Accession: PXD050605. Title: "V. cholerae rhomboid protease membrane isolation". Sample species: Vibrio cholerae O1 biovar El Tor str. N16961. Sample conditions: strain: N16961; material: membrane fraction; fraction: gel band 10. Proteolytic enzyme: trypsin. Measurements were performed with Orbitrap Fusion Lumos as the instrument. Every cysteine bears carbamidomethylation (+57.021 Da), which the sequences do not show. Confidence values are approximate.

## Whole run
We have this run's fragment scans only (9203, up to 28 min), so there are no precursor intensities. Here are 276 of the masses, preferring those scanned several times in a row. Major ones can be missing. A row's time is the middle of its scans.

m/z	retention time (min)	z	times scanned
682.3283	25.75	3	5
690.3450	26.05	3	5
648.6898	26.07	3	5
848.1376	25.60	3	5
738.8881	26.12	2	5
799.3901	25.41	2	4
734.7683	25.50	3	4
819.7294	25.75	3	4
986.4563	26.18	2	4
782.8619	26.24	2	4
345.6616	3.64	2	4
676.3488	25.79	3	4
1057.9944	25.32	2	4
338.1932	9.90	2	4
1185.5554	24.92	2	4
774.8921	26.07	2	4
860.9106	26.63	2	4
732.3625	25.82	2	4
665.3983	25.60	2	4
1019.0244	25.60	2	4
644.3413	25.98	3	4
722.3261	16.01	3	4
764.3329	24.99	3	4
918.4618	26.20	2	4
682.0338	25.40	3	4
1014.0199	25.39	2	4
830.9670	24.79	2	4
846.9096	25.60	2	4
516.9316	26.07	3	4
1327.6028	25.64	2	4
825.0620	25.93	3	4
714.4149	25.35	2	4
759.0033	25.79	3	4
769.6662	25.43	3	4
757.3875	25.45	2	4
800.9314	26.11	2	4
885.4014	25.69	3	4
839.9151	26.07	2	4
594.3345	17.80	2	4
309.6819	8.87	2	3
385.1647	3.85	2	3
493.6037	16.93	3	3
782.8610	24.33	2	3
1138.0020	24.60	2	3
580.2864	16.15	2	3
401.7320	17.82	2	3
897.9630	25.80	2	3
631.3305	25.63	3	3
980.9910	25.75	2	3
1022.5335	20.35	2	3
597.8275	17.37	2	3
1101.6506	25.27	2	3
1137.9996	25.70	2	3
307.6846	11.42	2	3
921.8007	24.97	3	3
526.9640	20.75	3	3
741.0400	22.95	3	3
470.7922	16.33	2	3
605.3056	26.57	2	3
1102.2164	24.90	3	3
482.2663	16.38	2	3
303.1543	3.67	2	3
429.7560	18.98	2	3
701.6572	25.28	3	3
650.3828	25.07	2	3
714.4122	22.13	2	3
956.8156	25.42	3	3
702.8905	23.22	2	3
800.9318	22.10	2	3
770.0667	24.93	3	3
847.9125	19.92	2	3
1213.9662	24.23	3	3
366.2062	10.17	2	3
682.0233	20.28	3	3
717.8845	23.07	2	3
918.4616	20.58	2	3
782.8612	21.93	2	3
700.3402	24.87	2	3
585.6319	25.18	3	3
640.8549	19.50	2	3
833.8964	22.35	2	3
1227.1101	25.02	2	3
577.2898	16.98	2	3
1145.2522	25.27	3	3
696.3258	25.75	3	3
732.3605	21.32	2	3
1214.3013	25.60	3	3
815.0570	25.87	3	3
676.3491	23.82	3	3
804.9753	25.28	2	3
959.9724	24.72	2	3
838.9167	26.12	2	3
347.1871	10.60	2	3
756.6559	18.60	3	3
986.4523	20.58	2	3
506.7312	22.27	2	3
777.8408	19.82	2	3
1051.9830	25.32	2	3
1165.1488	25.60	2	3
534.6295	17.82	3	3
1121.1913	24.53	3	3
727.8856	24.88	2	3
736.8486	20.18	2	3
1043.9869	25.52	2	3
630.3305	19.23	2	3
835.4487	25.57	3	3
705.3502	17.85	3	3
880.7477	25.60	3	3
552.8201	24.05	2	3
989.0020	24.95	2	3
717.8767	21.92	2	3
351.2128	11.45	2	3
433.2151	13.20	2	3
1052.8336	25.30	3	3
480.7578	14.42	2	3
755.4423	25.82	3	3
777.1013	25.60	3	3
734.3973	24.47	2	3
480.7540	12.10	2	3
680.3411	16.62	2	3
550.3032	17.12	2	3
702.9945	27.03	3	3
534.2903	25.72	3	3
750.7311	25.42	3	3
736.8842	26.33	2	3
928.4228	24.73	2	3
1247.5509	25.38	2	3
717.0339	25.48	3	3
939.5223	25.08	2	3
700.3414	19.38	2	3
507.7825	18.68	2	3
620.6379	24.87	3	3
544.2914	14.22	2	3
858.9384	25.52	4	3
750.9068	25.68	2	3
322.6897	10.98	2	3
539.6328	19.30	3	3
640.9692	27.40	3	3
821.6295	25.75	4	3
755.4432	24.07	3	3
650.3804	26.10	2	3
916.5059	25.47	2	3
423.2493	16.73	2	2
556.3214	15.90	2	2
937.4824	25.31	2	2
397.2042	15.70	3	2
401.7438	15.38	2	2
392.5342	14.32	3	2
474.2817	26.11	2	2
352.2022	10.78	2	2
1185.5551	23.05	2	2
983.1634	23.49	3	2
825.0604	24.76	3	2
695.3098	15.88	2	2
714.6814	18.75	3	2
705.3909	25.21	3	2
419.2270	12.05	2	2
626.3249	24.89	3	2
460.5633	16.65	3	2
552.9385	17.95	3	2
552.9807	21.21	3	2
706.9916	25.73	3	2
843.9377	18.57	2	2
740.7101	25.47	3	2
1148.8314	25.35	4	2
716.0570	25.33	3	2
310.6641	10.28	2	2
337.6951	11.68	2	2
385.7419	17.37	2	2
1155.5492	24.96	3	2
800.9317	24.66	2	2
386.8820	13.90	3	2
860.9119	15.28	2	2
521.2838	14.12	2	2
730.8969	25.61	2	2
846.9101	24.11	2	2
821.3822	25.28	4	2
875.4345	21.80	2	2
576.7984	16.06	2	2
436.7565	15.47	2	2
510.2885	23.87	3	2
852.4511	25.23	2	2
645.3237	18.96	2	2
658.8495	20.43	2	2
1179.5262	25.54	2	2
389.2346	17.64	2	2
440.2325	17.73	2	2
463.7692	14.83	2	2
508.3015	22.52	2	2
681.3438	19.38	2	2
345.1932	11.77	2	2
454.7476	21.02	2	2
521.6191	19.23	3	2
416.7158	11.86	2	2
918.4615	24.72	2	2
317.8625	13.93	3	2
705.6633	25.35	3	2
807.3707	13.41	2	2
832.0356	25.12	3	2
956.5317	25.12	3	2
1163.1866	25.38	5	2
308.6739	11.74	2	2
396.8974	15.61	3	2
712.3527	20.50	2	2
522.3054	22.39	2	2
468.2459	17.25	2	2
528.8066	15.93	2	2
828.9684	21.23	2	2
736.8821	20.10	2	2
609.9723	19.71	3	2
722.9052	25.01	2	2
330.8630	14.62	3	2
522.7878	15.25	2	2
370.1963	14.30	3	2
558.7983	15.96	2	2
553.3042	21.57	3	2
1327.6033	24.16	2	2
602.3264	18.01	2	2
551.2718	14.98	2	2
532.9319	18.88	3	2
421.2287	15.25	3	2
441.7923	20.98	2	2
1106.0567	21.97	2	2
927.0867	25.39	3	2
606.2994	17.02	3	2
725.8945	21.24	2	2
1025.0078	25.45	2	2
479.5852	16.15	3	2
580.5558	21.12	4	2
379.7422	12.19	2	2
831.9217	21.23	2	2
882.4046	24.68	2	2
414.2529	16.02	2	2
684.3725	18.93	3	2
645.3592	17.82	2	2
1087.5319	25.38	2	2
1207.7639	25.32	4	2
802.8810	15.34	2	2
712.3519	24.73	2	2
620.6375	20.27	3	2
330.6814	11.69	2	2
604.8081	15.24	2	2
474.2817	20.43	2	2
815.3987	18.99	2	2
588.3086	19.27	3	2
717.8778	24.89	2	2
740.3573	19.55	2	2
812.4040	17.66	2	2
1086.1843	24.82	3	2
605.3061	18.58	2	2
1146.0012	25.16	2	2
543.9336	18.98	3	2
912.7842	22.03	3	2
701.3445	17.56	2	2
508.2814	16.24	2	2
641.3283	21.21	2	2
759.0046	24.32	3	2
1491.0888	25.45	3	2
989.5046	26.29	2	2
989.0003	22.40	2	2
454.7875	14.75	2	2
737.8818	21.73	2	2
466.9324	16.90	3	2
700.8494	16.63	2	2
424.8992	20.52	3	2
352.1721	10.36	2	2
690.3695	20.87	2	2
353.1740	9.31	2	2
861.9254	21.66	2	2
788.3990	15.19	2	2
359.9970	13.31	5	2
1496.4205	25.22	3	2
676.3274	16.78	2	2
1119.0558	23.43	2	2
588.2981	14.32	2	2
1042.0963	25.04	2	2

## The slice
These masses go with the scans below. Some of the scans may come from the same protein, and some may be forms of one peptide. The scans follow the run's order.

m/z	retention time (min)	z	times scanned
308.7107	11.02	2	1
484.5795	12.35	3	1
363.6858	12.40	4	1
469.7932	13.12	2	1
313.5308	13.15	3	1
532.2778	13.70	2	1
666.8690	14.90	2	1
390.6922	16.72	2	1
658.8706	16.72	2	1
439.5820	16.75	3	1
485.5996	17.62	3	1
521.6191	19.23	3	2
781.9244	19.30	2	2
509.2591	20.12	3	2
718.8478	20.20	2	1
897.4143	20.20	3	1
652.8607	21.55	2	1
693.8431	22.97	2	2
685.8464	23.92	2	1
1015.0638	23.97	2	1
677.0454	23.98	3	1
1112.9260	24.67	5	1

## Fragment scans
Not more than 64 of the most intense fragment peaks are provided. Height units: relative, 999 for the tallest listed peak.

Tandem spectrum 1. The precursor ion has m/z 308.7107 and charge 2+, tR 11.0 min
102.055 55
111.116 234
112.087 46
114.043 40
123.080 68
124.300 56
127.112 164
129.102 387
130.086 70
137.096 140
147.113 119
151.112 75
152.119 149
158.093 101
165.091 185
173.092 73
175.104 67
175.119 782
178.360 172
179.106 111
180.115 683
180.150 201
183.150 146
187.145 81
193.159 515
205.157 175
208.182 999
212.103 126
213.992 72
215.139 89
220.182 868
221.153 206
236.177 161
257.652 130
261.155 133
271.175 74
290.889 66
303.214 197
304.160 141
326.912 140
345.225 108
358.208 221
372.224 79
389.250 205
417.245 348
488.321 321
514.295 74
Peak identities: none
Interpretation: no confident match

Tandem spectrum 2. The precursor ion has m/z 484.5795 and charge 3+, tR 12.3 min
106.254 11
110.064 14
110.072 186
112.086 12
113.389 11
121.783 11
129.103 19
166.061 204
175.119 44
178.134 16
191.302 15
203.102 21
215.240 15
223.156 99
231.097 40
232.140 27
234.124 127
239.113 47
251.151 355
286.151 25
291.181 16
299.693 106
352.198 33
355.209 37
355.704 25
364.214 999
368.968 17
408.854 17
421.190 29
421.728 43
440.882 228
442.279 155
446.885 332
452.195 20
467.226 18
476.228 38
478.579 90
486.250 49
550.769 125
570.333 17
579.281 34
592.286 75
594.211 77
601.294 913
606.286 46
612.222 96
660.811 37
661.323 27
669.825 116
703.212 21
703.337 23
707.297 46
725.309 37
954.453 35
Peak identities: y1 +R (175.119); y2 +G (232.140); y4 +PI (442.279); y5++ +R (299.693); y6++ +E (364.214); y7++ +D (421.728); y8++ +E (486.250); y9++ +E (550.769); y10++ +T (601.294); y11++ +H (669.825); y11+++ (446.885); b2 +IH (251.151); b3 +T (352.198); b6 +EED (725.309); y5-NH3++ (291.181); y6-H2O++ (355.209); y6-NH3++ (355.704); y10-H2O++ (592.286); b6-H2O (707.297); a2 (223.156); precursor-H2O+++ (478.579); internal TE-CO (203.102); internal TE (231.097); internal HT (239.113); internal ER (286.151); imm H (110.072); imm R-NH3 (112.086)
Interpretation: IHTEEDERPIGR (confidence 99%)
Source protein: DNA-directed RNA polymerase subunit alpha (rpoA, Q9KP08)

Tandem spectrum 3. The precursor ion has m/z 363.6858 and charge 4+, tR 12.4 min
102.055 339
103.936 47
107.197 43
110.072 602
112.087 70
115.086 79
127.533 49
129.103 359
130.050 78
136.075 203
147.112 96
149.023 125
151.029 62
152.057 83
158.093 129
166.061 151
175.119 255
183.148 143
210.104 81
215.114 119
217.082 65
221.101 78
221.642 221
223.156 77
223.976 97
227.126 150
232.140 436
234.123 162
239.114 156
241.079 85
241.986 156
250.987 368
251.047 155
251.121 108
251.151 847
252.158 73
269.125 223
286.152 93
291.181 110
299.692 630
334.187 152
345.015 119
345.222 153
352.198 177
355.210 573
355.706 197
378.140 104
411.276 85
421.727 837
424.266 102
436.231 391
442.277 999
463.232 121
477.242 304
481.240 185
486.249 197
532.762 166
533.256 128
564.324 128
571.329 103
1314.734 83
The same neutral mass as scan 2, at another charge and at about the same time. Recurring here: scan 2's b2, b3, y1, y2, y4, y5++, y7++ and y8++.
Peak identities: y1 +R (175.119); y2 +G (232.140); y3 +I (345.222); y4 +P (442.277); y4++ (221.642); y5++ +R (299.692); y7++ +DE (421.727); y8++ +E (486.249); b2 +IH (251.151); b3 +T (352.198); b4 +E (481.240); y1-NH3 (158.093); y2-NH3 (215.114); y4-H2O (424.266); y5-NH3++ (291.181); y6-H2O++ (355.210); y8-H2O++ (477.242); b3-H2O (334.187); b4-H2O (463.232); a2 (223.156); internal HT-H2O (221.101); internal HT (239.114); internal ER (286.152); imm E (102.055); imm H (110.072); imm R-NH3 (112.087)
Interpretation: IHTEEDERPIGR (confidence 99%)
Source protein: DNA-directed RNA polymerase subunit alpha (rpoA, Q9KP08)

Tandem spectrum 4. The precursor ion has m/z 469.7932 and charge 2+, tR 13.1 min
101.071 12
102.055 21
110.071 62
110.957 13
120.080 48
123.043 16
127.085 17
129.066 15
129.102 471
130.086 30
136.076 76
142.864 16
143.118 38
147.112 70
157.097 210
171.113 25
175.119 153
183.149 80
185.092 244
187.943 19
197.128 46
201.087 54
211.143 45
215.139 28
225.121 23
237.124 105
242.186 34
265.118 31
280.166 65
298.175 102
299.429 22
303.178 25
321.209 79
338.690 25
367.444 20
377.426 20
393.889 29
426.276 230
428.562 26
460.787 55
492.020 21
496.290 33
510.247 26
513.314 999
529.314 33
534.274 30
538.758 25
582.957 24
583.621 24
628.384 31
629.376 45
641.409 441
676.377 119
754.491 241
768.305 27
Peak identities: y1 +R (175.119); y2 +Q (303.178); y4 +PL (513.314); y5 +K (641.409); y5++ (321.209); y6 +I (754.491); b2 +SP (185.092); b3 +I (298.175); y4-NH3 (496.290); b3-H2O (280.166); a2 (157.097); precursor-H2O++ (460.787); internal PI-CO (183.149); internal PI (211.143); internal IK (242.186); imm Q (101.071)
Interpretation: SPIKPLQR (confidence 99%)
Source protein: Phosphate transport regulator (VC_2441, Q9KPD1)

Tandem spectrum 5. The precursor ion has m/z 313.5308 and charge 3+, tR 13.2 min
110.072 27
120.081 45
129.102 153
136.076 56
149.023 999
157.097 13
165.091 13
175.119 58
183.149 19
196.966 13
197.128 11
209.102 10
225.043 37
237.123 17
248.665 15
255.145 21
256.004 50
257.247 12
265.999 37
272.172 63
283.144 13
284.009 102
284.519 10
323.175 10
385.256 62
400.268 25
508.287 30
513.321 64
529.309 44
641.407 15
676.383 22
The same neutral mass as scan 4, in a different charge state and at about the same time. The peaks in common include scan 4's y1, y4 and y5.
Peak identities: y1 +R (175.119); y4 +PLQ (513.321); y5 +K (641.407); y7+++ +PI (284.519); a2 (157.097)
Interpretation: SPIKPLQR (confidence 90%)
Source protein: Phosphate transport regulator (VC_2441, Q9KPD1)

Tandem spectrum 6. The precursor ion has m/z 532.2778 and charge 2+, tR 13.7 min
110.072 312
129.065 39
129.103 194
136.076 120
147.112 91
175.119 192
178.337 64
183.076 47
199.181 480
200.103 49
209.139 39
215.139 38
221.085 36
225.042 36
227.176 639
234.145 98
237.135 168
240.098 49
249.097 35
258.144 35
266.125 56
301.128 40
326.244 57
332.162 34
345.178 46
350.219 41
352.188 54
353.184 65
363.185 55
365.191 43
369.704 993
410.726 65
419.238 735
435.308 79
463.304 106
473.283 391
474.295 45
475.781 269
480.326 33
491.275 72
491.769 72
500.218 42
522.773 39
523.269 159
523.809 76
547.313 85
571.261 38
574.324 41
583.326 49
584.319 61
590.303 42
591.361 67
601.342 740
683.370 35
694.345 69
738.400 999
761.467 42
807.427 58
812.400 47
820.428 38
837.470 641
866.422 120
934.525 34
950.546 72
Peak identities: y1 +K (147.112); y2 +S (234.145); y3 +E (363.185); y5 +AI (547.313); y6 +M[+15.9949] (694.345); y7 +L (807.427); y1-H2O (129.103); y3-H2O (345.178); b2-NH3 (240.098); b3-NH3 (353.184); b4-NH3 (500.218); b5-NH3 (571.261); b7-H2O (812.400); precursor-H2O++ (523.269)
Interpretation: QQLM[+15.9949]AIESK (confidence 90%)
Source protein: Phosphate transport regulator (VC_2441, Q9KPD1)
Probable co-eluting peptide: ILVHQGLQR (2+), giving y1 (175.119); b2 (227.176); b3 (326.244); b4 (463.304); y4 (473.283); b5 (591.361); y5 (601.342); y6 (738.400); b7 (761.467); y7 (837.470); y8 (950.546)

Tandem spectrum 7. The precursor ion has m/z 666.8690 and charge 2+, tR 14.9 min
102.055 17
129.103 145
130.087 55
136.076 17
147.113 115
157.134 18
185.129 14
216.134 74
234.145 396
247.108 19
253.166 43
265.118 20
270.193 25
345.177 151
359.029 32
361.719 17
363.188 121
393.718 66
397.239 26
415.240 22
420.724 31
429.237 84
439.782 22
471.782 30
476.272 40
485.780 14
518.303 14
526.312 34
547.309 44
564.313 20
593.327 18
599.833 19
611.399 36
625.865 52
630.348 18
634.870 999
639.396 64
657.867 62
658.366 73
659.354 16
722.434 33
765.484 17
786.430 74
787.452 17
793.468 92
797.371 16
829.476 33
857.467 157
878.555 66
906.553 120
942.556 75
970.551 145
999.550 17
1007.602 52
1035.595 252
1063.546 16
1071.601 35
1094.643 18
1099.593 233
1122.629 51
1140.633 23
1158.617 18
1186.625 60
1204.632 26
Relative to scan 6, the neutral mass is about 269.18 Da heavier. The peaks in common include scan 6's y1, y2, y3 and y5.
Peak identities: y1 +K (147.113); y2 +S (234.145); y3 +E (363.188); y4 +I (476.272); y5 +A (547.309); y9 (1063.546); b2 +LR (270.193); b4 +QQ (526.312); b5 +L (639.396); b6 +M[+15.9949] (786.430); b6++ (393.718); b7 +A (857.467); b7++ (429.237); b8 +I (970.551); b8++ (485.780); b9 +E (1099.593); b10 +S (1186.625); y1-H2O (129.103); y1-NH3 (130.087); y2-H2O (216.134); y3-H2O (345.177); y6-CH4SO (630.348); y9-CH4SO (999.550); b2-NH3 (253.166); b6-CH4SO (722.434); b7-CH4SO (793.468); b7-NH3++ (420.724); b8-CH4SO (906.553); b9-CH4SO (1035.595); b10-CH4SO (1122.629); a5 (611.399); a7 (829.476); a8 (942.556); a9 (1071.601); precursor-CH4SO++ (634.870); precursor-H2O++ (657.867); internal AI-CO (157.134); internal AI (185.129); imm E (102.055); precursor-H2O++ 13C (658.366)
Interpretation: LRQQLM[+15.9949]AIESK (confidence 99%)
Source protein: Phosphate transport regulator (VC_2441, Q9KPD1)

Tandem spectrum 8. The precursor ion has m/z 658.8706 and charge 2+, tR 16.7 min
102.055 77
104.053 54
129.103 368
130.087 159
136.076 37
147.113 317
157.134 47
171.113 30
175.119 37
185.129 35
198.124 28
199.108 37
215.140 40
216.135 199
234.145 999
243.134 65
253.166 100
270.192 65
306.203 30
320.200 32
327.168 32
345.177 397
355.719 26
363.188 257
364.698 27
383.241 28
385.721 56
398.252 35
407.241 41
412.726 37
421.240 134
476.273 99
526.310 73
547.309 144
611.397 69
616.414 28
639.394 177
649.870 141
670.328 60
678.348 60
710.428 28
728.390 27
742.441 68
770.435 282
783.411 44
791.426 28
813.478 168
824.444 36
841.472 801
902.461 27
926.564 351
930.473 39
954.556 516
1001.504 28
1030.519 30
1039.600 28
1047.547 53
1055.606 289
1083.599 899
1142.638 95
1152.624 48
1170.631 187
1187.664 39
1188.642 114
Relative to scan 7, the neutral mass is about 16.00 Da lighter. Shared peaks include that scan's b2, b4, b5, y1, y2, y3, y4 and y5. Shifted by that mass, divided by the ion's charge: that scan's b6 to 770.435, b6++ to 385.721, b7 to 841.472, b7++ to 421.240, b8 to 954.556.
Peak identities: y1 +K (147.113); y2 +S (234.145); y3 +E (363.188); y4 +I (476.273); y5 +A (547.309); y6 +M (678.348); y7 +L (791.426); y9 +QQ (1047.547); b2 +LR (270.192); b3 +Q (398.252); b4 +Q (526.310); b5 +L (639.394); b5++ (320.200); b6 +M (770.435); b6++ (385.721); b7 +A (841.472); b7++ (421.240); b8 +I (954.556); b9 +E (1083.599); b10 +S (1170.631); y1-H2O (129.103); y1-NH3 (130.087); y2-H2O (216.135); y3-H2O (345.177); y8-NH3 (902.461); y9-NH3 (1030.519); b2-NH3 (253.166); b7-NH3 (824.444); b7-NH3++ (412.726); b10-H2O (1152.624); a5 (611.397); a6 (742.441); a7 (813.478); a8 (926.564); a9 (1055.606); a10 (1142.638); precursor-H2O++ (649.870); internal AI-CO (157.134); internal AI (185.129); internal IE-CO (215.140); internal IE (243.134); imm E (102.055); imm M (104.053)
Interpretation: LRQQLMAIESK (confidence 99%)
Source protein: Phosphate transport regulator (VC_2441, Q9KPD1)

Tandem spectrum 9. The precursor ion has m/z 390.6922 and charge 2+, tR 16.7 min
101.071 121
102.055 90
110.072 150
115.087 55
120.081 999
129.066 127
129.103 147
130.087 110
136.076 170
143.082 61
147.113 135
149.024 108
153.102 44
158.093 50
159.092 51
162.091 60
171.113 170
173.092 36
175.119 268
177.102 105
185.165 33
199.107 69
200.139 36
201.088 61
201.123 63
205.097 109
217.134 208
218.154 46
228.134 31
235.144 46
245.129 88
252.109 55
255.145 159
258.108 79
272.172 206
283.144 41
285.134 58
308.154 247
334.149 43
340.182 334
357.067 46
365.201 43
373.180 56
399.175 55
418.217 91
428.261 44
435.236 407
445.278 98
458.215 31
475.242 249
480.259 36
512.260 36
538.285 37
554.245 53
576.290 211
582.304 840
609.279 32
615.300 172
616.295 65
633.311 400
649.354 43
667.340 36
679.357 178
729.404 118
Peak identities: y1 +R (175.119); y3 +GW (418.217); y4 +G (475.242); y5 +T (576.290); y6 +G (633.311); b2 +FG (205.097); y1-NH3 (158.093); y4-NH3 (458.215); y6-H2O (615.300); y6-H2O++ (308.154); a2 (177.102); imm F (120.081); imm W (159.092)
Interpretation: FGTGGWR (confidence 99%)
Source protein: Phosphoglucomutase/phosphomannomutase, putative (VC_0611, Q9KUB2)

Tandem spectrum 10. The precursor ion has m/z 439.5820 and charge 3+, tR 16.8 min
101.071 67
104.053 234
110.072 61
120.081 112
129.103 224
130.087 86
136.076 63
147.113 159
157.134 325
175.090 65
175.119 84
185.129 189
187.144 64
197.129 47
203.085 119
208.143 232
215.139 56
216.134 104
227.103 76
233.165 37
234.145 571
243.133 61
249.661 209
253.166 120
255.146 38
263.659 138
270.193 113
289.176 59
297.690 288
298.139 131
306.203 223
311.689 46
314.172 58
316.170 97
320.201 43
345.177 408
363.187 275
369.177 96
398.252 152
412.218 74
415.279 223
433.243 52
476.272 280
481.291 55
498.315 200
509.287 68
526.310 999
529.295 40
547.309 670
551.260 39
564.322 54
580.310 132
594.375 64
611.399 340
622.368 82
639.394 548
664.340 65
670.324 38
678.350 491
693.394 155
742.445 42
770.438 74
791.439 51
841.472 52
The same neutral mass as scan 8, in a different charge state and at about the same time. The peaks in common include scan 8's b7, y1, y2, y3, y4, y5, y6 and y7.
Peak identities: y1 +K (147.113); y2 +S (234.145); y3 +E (363.187); y4 +I (476.272); y5 +A (547.309); y6 +M (678.350); y7 +L (791.439); b2 +LR (270.193); b3 +Q (398.252); b4 +Q (526.310); b4++ (263.659); b5 +L (639.394); b5++ (320.201); b6 +M (770.438); b7 +A (841.472); y1-H2O (129.103); y1-NH3 (130.087); y2-H2O (216.134); y3-H2O (345.177); y5-H2O (529.295); b2-NH3 (253.166); b4-NH3 (509.287); b4-NH3++ (255.146); b5-NH3 (622.368); b5-NH3++ (311.689); a4 (498.315); a5 (611.399); a6 (742.445); internal AI-CO (157.134); internal MA-CO (175.090); internal AI (185.129); internal MA (203.085); internal IE-CO (215.139); internal IE (243.133); internal AIE (314.172); internal LMA (316.170); imm Q (101.071); imm M (104.053)
Interpretation: LRQQLMAIESK (confidence 99%)
Source protein: Phosphate transport regulator (VC_2441, Q9KPD1)

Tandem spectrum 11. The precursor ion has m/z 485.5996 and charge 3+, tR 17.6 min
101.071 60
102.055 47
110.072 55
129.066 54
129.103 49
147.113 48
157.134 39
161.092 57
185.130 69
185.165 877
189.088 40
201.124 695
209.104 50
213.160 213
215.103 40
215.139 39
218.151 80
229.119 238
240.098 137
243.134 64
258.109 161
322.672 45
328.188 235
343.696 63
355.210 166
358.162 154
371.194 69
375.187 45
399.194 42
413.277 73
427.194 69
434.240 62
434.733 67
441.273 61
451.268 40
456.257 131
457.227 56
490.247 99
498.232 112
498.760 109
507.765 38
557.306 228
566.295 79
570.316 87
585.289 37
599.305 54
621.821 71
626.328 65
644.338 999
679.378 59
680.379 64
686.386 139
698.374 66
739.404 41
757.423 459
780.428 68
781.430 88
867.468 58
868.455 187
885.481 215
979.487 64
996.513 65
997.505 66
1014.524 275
Peak identities: y1 +K (147.113); y2 +A (218.151); y3 +H (355.210); y4 +T (456.257); y5 +T (557.306); y6 +S (644.338); y6++ (322.672); y7 +I (757.423); y8 +Q (885.481); y9 +E (1014.524); y9++ (507.765); y11++ +DI (621.821); b2 +LV (213.160); b3 +D (328.188); b4 +I (441.273); b5 +E (570.316); b6 +Q (698.374); y1-H2O (129.103); y2-NH3 (201.124); y6-H2O (626.328); y8-H2O (867.468); y8-NH3 (868.455); y8-H2O++ (434.240); y8-NH3++ (434.733); y9-H2O (996.513); y9-NH3 (997.505); y9-H2O++ (498.760); a2 (185.165); a4 (413.277); internal HA (209.104); internal VD (215.103); internal IE-CO (215.139); internal DI (229.119); internal EQ-H2O (240.098); internal IE (243.134); internal EQ (258.109); internal DIE (358.162); internal IEQ (371.194); internal STTH (427.194); imm Q (101.071); imm E (102.055); imm H (110.072)
Interpretation: LVDIEQISTTHAK (confidence 99%)
Source protein: DNA-directed RNA polymerase subunit alpha (rpoA, Q9KP08)
Probable co-eluting peptide: TSTLDYIR (2+), giving b2 (189.088); y3 (451.268); y4 (566.295); y5 (679.378); y6 (780.428)

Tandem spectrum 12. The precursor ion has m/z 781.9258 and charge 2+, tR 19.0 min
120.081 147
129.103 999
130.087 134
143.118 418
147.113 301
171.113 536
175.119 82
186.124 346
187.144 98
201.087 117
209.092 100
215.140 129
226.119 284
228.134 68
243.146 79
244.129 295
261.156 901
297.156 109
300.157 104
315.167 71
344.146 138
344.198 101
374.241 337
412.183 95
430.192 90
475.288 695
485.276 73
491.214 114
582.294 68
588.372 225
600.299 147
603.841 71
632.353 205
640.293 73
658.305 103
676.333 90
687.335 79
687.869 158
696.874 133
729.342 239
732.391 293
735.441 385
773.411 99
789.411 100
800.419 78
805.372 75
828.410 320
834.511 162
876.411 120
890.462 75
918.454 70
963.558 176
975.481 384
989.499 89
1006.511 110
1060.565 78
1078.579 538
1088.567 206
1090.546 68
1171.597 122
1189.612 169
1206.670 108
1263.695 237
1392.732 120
Peak identities: y1 +K (147.113); y2 +N (261.156); y3 +L (374.241); y4 +T (475.288); y5 +I (588.372); y6 +F (735.441); y7 +V (834.511); y8 +E (963.558); y9 +D (1078.579); y10 +K (1206.670); y10++ (603.841); y11 +G (1263.695); y11++ (632.353); y12 +E (1392.732); y12++ (696.874); y13++ +A (732.391); b2 +VA (171.113); b3 +E (300.157); b5 +GK (485.276); b6 +D (600.299); b7 +E (729.342); b8 +V (828.410); b9 +F (975.481); b10 +I (1088.567); b11 +T (1189.612); y1-H2O (129.103); y1-NH3 (130.087); y2-H2O (243.146); y2-NH3 (244.129); y9-H2O (1060.565); y12-H2O++ (687.869); b6-H2O (582.294); b11-H2O (1171.597); a2 (143.118); a8 (800.419); precursor-NH3++ (773.411); internal GK (186.124); internal IT-CO (187.144); internal AE (201.087); internal IT (215.140); internal LN (228.134); internal EGK-H2O (297.156); internal EGK (315.167); internal DEV (344.146); internal EGKD (430.192); internal DEVF (491.214); imm F (120.081)
Interpretation: VAEGKDEVFITLNK (confidence 99%)
Source protein: DNA-directed RNA polymerase subunit alpha (rpoA, Q9KP08)

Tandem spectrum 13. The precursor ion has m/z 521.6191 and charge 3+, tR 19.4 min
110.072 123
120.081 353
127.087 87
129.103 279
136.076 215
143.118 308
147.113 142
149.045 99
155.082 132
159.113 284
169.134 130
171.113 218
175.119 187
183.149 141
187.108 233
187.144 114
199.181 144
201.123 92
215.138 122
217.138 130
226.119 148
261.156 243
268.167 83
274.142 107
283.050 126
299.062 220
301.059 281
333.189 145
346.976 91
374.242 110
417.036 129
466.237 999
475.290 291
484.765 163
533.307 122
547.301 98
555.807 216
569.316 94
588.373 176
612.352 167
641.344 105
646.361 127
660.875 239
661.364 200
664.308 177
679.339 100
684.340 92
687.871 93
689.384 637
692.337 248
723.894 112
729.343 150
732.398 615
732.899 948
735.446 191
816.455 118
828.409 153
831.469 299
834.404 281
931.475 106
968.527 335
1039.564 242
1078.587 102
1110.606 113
Same neutral mass as scan 12, at another charge and at about the same time. The peaks in common include that scan's y1, y2, y3, y4, y5, y6, y9 and y13++.
Peak identities: y1 +K (147.113); y2 +N (261.156); y3 +L (374.242); y4 +T (475.290); y5 +I (588.373); y6 +F (735.446); y9 +DEV (1078.587); y13++ (732.398); b2 +VA (171.113); b7 (729.343); b8 +V (828.409); y1-H2O (129.103); y12-H2O++ (687.871); a2 (143.118); imm F (120.081); y13++ 13C (732.899)
Interpretation: VAEGKDEVFITLNK (confidence 99%)
Source protein: DNA-directed RNA polymerase subunit alpha (rpoA, Q9KP08)

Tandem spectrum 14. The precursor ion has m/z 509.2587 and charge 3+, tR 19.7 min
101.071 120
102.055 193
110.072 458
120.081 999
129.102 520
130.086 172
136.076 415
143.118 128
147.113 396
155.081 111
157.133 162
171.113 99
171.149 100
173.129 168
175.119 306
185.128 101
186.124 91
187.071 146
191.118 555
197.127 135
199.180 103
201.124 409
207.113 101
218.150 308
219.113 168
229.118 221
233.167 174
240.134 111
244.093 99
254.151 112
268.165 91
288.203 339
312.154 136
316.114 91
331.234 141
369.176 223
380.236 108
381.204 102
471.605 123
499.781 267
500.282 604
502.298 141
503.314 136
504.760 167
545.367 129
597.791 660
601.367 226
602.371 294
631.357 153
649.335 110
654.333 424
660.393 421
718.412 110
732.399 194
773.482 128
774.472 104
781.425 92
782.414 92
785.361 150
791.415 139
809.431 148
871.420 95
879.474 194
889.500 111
Peak identities: y1 +R (175.119); y5 (631.357); y6 +T (732.399); y7 +F (879.474); y8++ +E (504.760); y10++ +GE (597.791); y11++ +I (654.333); b2 +AF (219.113); a2 (191.118); internal GEE (316.114); imm E (102.055); imm F (120.081)
Interpretation: AFIGEEFTKDNVR (confidence 99%)
Source protein: Phosphoglucomutase/phosphomannomutase, putative (VC_0611, Q9KUB2)

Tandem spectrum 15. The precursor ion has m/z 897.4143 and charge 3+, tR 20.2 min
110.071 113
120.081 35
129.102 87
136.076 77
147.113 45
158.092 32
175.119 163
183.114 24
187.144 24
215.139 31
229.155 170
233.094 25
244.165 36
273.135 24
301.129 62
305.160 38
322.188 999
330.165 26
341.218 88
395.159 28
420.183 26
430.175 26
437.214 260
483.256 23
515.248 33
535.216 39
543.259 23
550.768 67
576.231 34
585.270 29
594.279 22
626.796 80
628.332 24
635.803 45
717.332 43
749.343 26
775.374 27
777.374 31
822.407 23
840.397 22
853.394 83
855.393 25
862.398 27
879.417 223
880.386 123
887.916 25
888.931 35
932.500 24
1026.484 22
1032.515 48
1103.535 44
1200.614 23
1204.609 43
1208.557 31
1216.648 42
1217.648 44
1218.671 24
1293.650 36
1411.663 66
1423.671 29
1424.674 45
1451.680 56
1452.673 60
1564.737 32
Peak identities: none
Interpretation: unknown

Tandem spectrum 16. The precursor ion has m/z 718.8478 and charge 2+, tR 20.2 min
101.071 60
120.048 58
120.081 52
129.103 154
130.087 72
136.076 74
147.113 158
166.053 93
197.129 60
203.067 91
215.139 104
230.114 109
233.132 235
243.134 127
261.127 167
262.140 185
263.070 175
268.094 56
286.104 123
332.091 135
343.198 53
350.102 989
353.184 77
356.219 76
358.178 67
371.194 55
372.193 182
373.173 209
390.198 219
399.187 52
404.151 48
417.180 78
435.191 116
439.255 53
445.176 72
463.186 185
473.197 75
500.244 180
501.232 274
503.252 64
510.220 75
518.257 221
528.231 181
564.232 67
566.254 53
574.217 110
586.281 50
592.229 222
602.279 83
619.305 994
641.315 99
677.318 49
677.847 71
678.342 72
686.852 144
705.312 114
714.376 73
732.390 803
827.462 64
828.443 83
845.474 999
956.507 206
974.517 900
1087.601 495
Peak identities: y1 +K (147.113); y2 +D (262.140); y3 +Q (390.198); y4 +Q (518.257); y5 +T (619.305); y6 +L (732.390); y7 +L (845.474); y8 +E (974.517); y9 +L (1087.601); b2 +SD (203.067); b3 +M[+15.9949] (350.102); b4 +L (463.186); b5 +E (592.229); b6 +L (705.312); y1-H2O (129.103); y1-NH3 (130.087); y3-NH3 (373.173); y4-H2O (500.244); y4-NH3 (501.232); y5-NH3 (602.279); y6-H2O (714.376); y7-H2O (827.462); y7-NH3 (828.443); y8-H2O (956.507); b3-CH4SO (286.104); b3-H2O (332.091); b4-CH4SO (399.187); b4-H2O (445.176); b5-CH4SO (528.231); b5-H2O (574.217); b6-CH4SO (641.315); a4 (435.191); a5 (564.232); a6 (677.318); precursor-CH4SO++ (686.852); internal LT-H2O (197.129); internal LT (215.139); internal TQ (230.114); internal M[+15.9949]L-CO (233.132); internal LE (243.134); internal M[+15.9949]L (261.127); internal DM[+15.9949] (263.070); internal LTQ (343.198); internal LEL (356.219); internal TQQD (473.197); internal M[+15.9949]LEL (503.252); imm Q (101.071)
Interpretation: SDM[+15.9949]LELLTQQDK (confidence 99%)
Source protein: Phosphate transport regulator (VC_2441, Q9KPD1)

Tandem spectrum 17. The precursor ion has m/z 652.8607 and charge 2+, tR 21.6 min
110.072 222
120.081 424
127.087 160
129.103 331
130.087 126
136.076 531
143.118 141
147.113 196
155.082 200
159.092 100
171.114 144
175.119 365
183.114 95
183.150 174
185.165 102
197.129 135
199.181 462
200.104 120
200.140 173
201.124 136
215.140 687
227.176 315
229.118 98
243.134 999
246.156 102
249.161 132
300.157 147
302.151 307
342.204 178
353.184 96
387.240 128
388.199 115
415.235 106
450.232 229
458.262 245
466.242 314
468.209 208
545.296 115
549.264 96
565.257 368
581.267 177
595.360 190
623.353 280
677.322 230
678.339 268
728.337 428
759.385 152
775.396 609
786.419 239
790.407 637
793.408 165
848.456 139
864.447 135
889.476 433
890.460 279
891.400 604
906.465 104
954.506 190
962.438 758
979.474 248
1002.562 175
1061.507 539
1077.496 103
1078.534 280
Peak identities: y1 +K (147.113); y4 +PVD (458.262); y5 +S (545.296); y7 +TF (793.408); y8 +A (864.447); y9 +D (979.474); y10 +V (1078.534); b2 +LL (227.176); y1-H2O (129.103); y1-NH3 (130.087); y7-H2O (775.396); y7-H2O++ (388.199); y10-NH3 (1061.507); a2 (199.181); imm F (120.081)
Interpretation: LLVDATFSPVDK (confidence 99%)
Source protein: DNA-directed RNA polymerase subunit alpha (rpoA, Q9KP08)

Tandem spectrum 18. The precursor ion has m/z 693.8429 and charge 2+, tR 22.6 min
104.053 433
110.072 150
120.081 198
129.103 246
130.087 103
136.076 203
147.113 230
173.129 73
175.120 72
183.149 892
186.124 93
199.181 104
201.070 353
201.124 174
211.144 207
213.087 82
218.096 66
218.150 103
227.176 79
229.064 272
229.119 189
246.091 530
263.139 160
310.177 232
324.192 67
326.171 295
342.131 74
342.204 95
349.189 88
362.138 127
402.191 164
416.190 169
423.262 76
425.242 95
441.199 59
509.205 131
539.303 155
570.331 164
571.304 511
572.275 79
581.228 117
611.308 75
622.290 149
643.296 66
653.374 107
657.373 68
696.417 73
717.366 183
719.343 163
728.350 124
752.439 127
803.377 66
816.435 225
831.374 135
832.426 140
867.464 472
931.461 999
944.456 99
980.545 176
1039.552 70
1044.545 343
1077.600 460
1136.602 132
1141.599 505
Peak identities: y1 +K (147.113); y2 +Y (310.177); y3 +L (423.262); y4 +F (570.331); y5 +M[+15.9949] (717.366); y6 +V (816.435); y7 +D (931.461); y8 +I (1044.545); y9 +P (1141.599); y9++ (571.304); b2 +MN (246.091); y1-H2O (129.103); y1-NH3 (130.087); y6-CH4SO (752.439); y7-CH4SO (867.464); y8-CH4SO (980.545); y9-CH4SO (1077.600); y9-CH4SO++ (539.303); b2-NH3 (229.064); a2 (218.096); internal PI-CO (183.149); internal ID-CO (201.124); internal PI (211.144); internal ID (229.119); internal PID (326.171); internal DVM[+15.9949] (362.138); internal PIDV (425.242); internal DVM[+15.9949]F (509.205); internal PIDVM[+15.9949] (572.275); internal PIDVM[+15.9949]F (719.343); imm M (104.053); imm F (120.081); imm Y (136.076)
Interpretation: MNPIDVM[+15.9949]FLYK (confidence 99%)
Source protein: Phosphate transport regulator (VC_2441, Q9KPD1)

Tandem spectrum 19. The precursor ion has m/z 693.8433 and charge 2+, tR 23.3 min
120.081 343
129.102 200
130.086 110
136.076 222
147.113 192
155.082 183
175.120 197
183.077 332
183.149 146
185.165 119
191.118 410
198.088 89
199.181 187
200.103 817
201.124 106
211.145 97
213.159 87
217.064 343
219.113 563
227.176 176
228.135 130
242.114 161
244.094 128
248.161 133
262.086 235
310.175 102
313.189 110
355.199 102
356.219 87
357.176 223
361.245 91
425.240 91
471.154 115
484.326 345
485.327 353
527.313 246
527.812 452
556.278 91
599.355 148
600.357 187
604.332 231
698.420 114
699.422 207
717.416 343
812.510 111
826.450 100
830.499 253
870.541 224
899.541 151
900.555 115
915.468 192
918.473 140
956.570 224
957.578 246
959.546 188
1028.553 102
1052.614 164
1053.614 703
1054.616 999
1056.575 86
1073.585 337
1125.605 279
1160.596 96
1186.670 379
Peak identities: y1 +K (147.113); y2 +Y (310.175); y7 (915.468); y8 +I (1028.553); y9 +P (1125.605); b2 +M[+15.9949]N (262.086); y1-H2O (129.102); y1-NH3 (130.086); b2-CH4SO (198.088); imm F (120.081); imm Y (136.076)
Interpretation: M[+15.9949]NPIDVMFLYK (confidence 90%)
Source protein: Phosphate transport regulator (VC_2441, Q9KPD1)

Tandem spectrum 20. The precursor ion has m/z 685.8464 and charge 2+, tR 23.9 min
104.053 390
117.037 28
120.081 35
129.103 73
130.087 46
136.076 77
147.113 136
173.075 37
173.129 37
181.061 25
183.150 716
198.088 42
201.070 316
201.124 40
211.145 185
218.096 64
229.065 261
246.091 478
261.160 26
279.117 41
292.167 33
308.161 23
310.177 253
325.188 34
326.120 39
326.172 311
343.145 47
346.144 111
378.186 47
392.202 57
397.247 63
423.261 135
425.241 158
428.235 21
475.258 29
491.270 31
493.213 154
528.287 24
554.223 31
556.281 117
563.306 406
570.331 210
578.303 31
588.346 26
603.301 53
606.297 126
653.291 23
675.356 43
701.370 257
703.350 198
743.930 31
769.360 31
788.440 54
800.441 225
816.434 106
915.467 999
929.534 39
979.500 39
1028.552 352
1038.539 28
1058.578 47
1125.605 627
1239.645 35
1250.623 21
Against scan 18, the neutral mass is about 15.99 Da lighter. The peaks in common include that scan's b2, y1, y2, y3 and y4. Shifted by that mass: scan 18's y5 to 701.370, y6 to 800.441, y7 to 915.467, y8 to 1028.552, y9 to 1125.605.
Peak identities: y1 +K (147.113); y2 +Y (310.177); y3 +L (423.261); y4 +F (570.331); y5 +M (701.370); y6 +V (800.441); y7 +D (915.467); y8 +I (1028.552); y9 +P (1125.605); y9++ (563.306); y10 +N (1239.645); b2 +MN (246.091); b3 +P (343.145); y1-H2O (129.103); y1-NH3 (130.087); y2-H2O (292.167); b2-NH3 (229.065); b3-NH3 (326.120); a2 (218.096); internal PI-CO (183.150); internal PI (211.145); internal FL (261.160); internal MF (279.117); internal NPI (325.188); internal PID (326.172); internal DVM (346.144); internal VMF (378.186); internal MFL (392.202); internal PIDV (425.241); internal VMFL (491.270); internal DVMF (493.213); internal PIDVM (556.281); internal PIDVMF (703.350); imm M (104.053); imm F (120.081); imm Y (136.076)
Interpretation: MNPIDVMFLYK (confidence 99%)
Source protein: Phosphate transport regulator (VC_2441, Q9KPD1)

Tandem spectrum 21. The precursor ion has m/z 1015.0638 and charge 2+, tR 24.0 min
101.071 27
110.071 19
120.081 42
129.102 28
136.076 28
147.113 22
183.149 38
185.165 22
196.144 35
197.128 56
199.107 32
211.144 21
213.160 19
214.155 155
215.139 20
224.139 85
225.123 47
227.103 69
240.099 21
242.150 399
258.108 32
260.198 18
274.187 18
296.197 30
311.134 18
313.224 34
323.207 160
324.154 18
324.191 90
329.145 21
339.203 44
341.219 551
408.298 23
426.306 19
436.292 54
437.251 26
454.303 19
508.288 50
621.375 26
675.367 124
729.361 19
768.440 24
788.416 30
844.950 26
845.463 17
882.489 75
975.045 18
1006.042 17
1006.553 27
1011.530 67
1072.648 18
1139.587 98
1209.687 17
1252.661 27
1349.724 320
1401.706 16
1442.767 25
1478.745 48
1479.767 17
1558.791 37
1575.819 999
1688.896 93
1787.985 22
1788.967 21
Peak identities: y2 +VR (274.187); y3 +Y (437.251); y4 +A (508.288); y5 +I (621.375); y6 +F (768.440); y7 +N (882.489); y8 +E (1011.530); y9 +Q (1139.587); y10 +L (1252.661); y11 +P (1349.724); y11++ (675.367); y12 +E (1478.745); y13 +P (1575.819); y13++ (788.416); y14 +I (1688.896); y14++ (844.950); y15 +V (1787.985); b2 +QL (242.150); b3 +V (341.219); b4 +I (454.303); y13-NH3 (1558.791); b2-H2O (224.139); b2-NH3 (225.123); b3-H2O (323.207); b3-NH3 (324.191); b4-H2O (436.292); a1 (101.071); a2 (214.155); a3 (313.224); a4 (426.306); precursor-H2O++ (1006.042); precursor-NH3++ (1006.553); internal IP-CO (183.149); internal LV-CO (185.165); internal PE-CO (199.107); internal IP (211.144); internal LV (213.160); internal PE (227.103); internal QE-H2O (240.099); internal QE (258.108); internal PEP (324.154); internal PLQ (339.203); internal PLQENF (729.361); imm F (120.081); imm Y (136.076)
Interpretation: QLVIPEPLQENFIAYVR (confidence 99%)
Source protein: Phosphate transport regulator (VC_2441, Q9KPD1)

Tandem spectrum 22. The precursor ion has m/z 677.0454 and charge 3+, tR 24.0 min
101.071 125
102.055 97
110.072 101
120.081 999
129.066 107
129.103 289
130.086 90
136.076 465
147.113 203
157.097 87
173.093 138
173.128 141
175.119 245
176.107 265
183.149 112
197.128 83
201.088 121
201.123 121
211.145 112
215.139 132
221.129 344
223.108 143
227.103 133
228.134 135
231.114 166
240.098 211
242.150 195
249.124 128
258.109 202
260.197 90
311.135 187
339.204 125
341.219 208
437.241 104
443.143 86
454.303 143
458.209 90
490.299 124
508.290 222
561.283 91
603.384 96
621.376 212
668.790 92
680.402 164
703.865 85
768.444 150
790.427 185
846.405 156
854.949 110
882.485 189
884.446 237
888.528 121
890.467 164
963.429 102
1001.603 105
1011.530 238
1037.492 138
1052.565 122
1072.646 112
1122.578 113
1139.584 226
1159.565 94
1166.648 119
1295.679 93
The same neutral mass as scan 21, in a different charge state and at about the same time. Recurring here: scan 21's b3, b4, y4, y5, y6, y7, y8 and y9.
Peak identities: y1 +R (175.119); y4 +AYV (508.290); y5 +I (621.376); y6 +F (768.444); y7 +N (882.485); y8 +E (1011.530); y9 +Q (1139.584); b2 +QL (242.150); b3 +V (341.219); b4 +I (454.303); b6 +PE (680.402); a1 (101.071); internal PLQ (339.204); internal IPEP (437.241); imm E (102.055); imm F (120.081); imm Y (136.076)
Interpretation: QLVIPEPLQENFIAYVR (confidence 99%)
Source protein: Phosphate transport regulator (VC_2441, Q9KPD1)

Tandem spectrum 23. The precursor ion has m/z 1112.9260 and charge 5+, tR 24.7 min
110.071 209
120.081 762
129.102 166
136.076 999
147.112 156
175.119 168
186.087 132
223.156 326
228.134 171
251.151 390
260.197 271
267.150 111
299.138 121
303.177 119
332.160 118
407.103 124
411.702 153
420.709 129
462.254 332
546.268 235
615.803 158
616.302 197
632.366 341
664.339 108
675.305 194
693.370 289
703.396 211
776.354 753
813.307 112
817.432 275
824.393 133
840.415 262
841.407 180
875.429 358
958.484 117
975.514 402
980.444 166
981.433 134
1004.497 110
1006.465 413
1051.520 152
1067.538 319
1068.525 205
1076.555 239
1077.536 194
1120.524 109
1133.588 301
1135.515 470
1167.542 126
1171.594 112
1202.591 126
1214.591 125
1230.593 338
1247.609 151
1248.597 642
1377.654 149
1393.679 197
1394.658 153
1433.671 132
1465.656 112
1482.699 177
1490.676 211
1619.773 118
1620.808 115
Peak identities: none
Interpretation: unknown

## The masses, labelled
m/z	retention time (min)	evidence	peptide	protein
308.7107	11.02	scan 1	unlabelled	-
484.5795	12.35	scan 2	IHTEEDERPIGR	rpoA
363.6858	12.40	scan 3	IHTEEDERPIGR	rpoA
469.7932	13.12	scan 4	SPIKPLQR	Phosphate transport regulator (Q9KPD1)
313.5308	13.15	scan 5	SPIKPLQR	Phosphate transport regulator (Q9KPD1)
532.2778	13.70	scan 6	QQLM[+15.9949]AIESK	Phosphate transport regulator (Q9KPD1)
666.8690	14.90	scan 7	LRQQLM[+15.9949]AIESK	Phosphate transport regulator (Q9KPD1)
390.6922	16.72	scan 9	FGTGGWR	Phosphoglucomutase/phosphomannomutase, putative (Q9KUB2)
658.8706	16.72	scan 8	LRQQLMAIESK	Phosphate transport regulator (Q9KPD1)
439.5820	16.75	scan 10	LRQQLMAIESK	Phosphate transport regulator (Q9KPD1)
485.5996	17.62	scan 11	LVDIEQISTTHAK	rpoA
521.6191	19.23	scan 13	VAEGKDEVFITLNK	rpoA
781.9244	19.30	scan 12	VAEGKDEVFITLNK	rpoA
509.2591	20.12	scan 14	AFIGEEFTKDNVR	Phosphoglucomutase/phosphomannomutase, putative (Q9KUB2)
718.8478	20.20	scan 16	SDM[+15.9949]LELLTQQDK	Phosphate transport regulator (Q9KPD1)
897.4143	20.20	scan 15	unlabelled	-
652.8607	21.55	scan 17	LLVDATFSPVDK	rpoA
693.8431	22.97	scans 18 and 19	MNPIDVM[+15.9949]FLYK	Phosphate transport regulator (Q9KPD1)
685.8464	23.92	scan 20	MNPIDVMFLYK	Phosphate transport regulator (Q9KPD1)
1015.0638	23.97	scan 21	QLVIPEPLQENFIAYVR	Phosphate transport regulator (Q9KPD1)
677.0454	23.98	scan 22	QLVIPEPLQENFIAYVR	Phosphate transport regulator (Q9KPD1)
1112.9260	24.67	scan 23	unlabelled	-

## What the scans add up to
- Scans 2, 3, 11, 12, 13 and 17: 4 peptides of DNA-directed RNA polymerase subunit alpha (rpoA, Q9KP08). These scans cover residues 13-25, 92-105 and 160-183 of its 330 residues.
- Scans 4, 5, 6, 7, 8, 10, 16, 18, 19, 20, 21 and 22: 6 peptides of Phosphate transport regulator (VC_2441, Q9KPD1). These scans cover residues 15-22, 85-96, 112-128 and 181-202 of its 228 residues.
- Scans 9 and 14: 2 peptides of Phosphoglucomutase/phosphomannomutase, putative (VC_0611, Q9KUB2). These scans cover residues 4-23 of its 470 residues.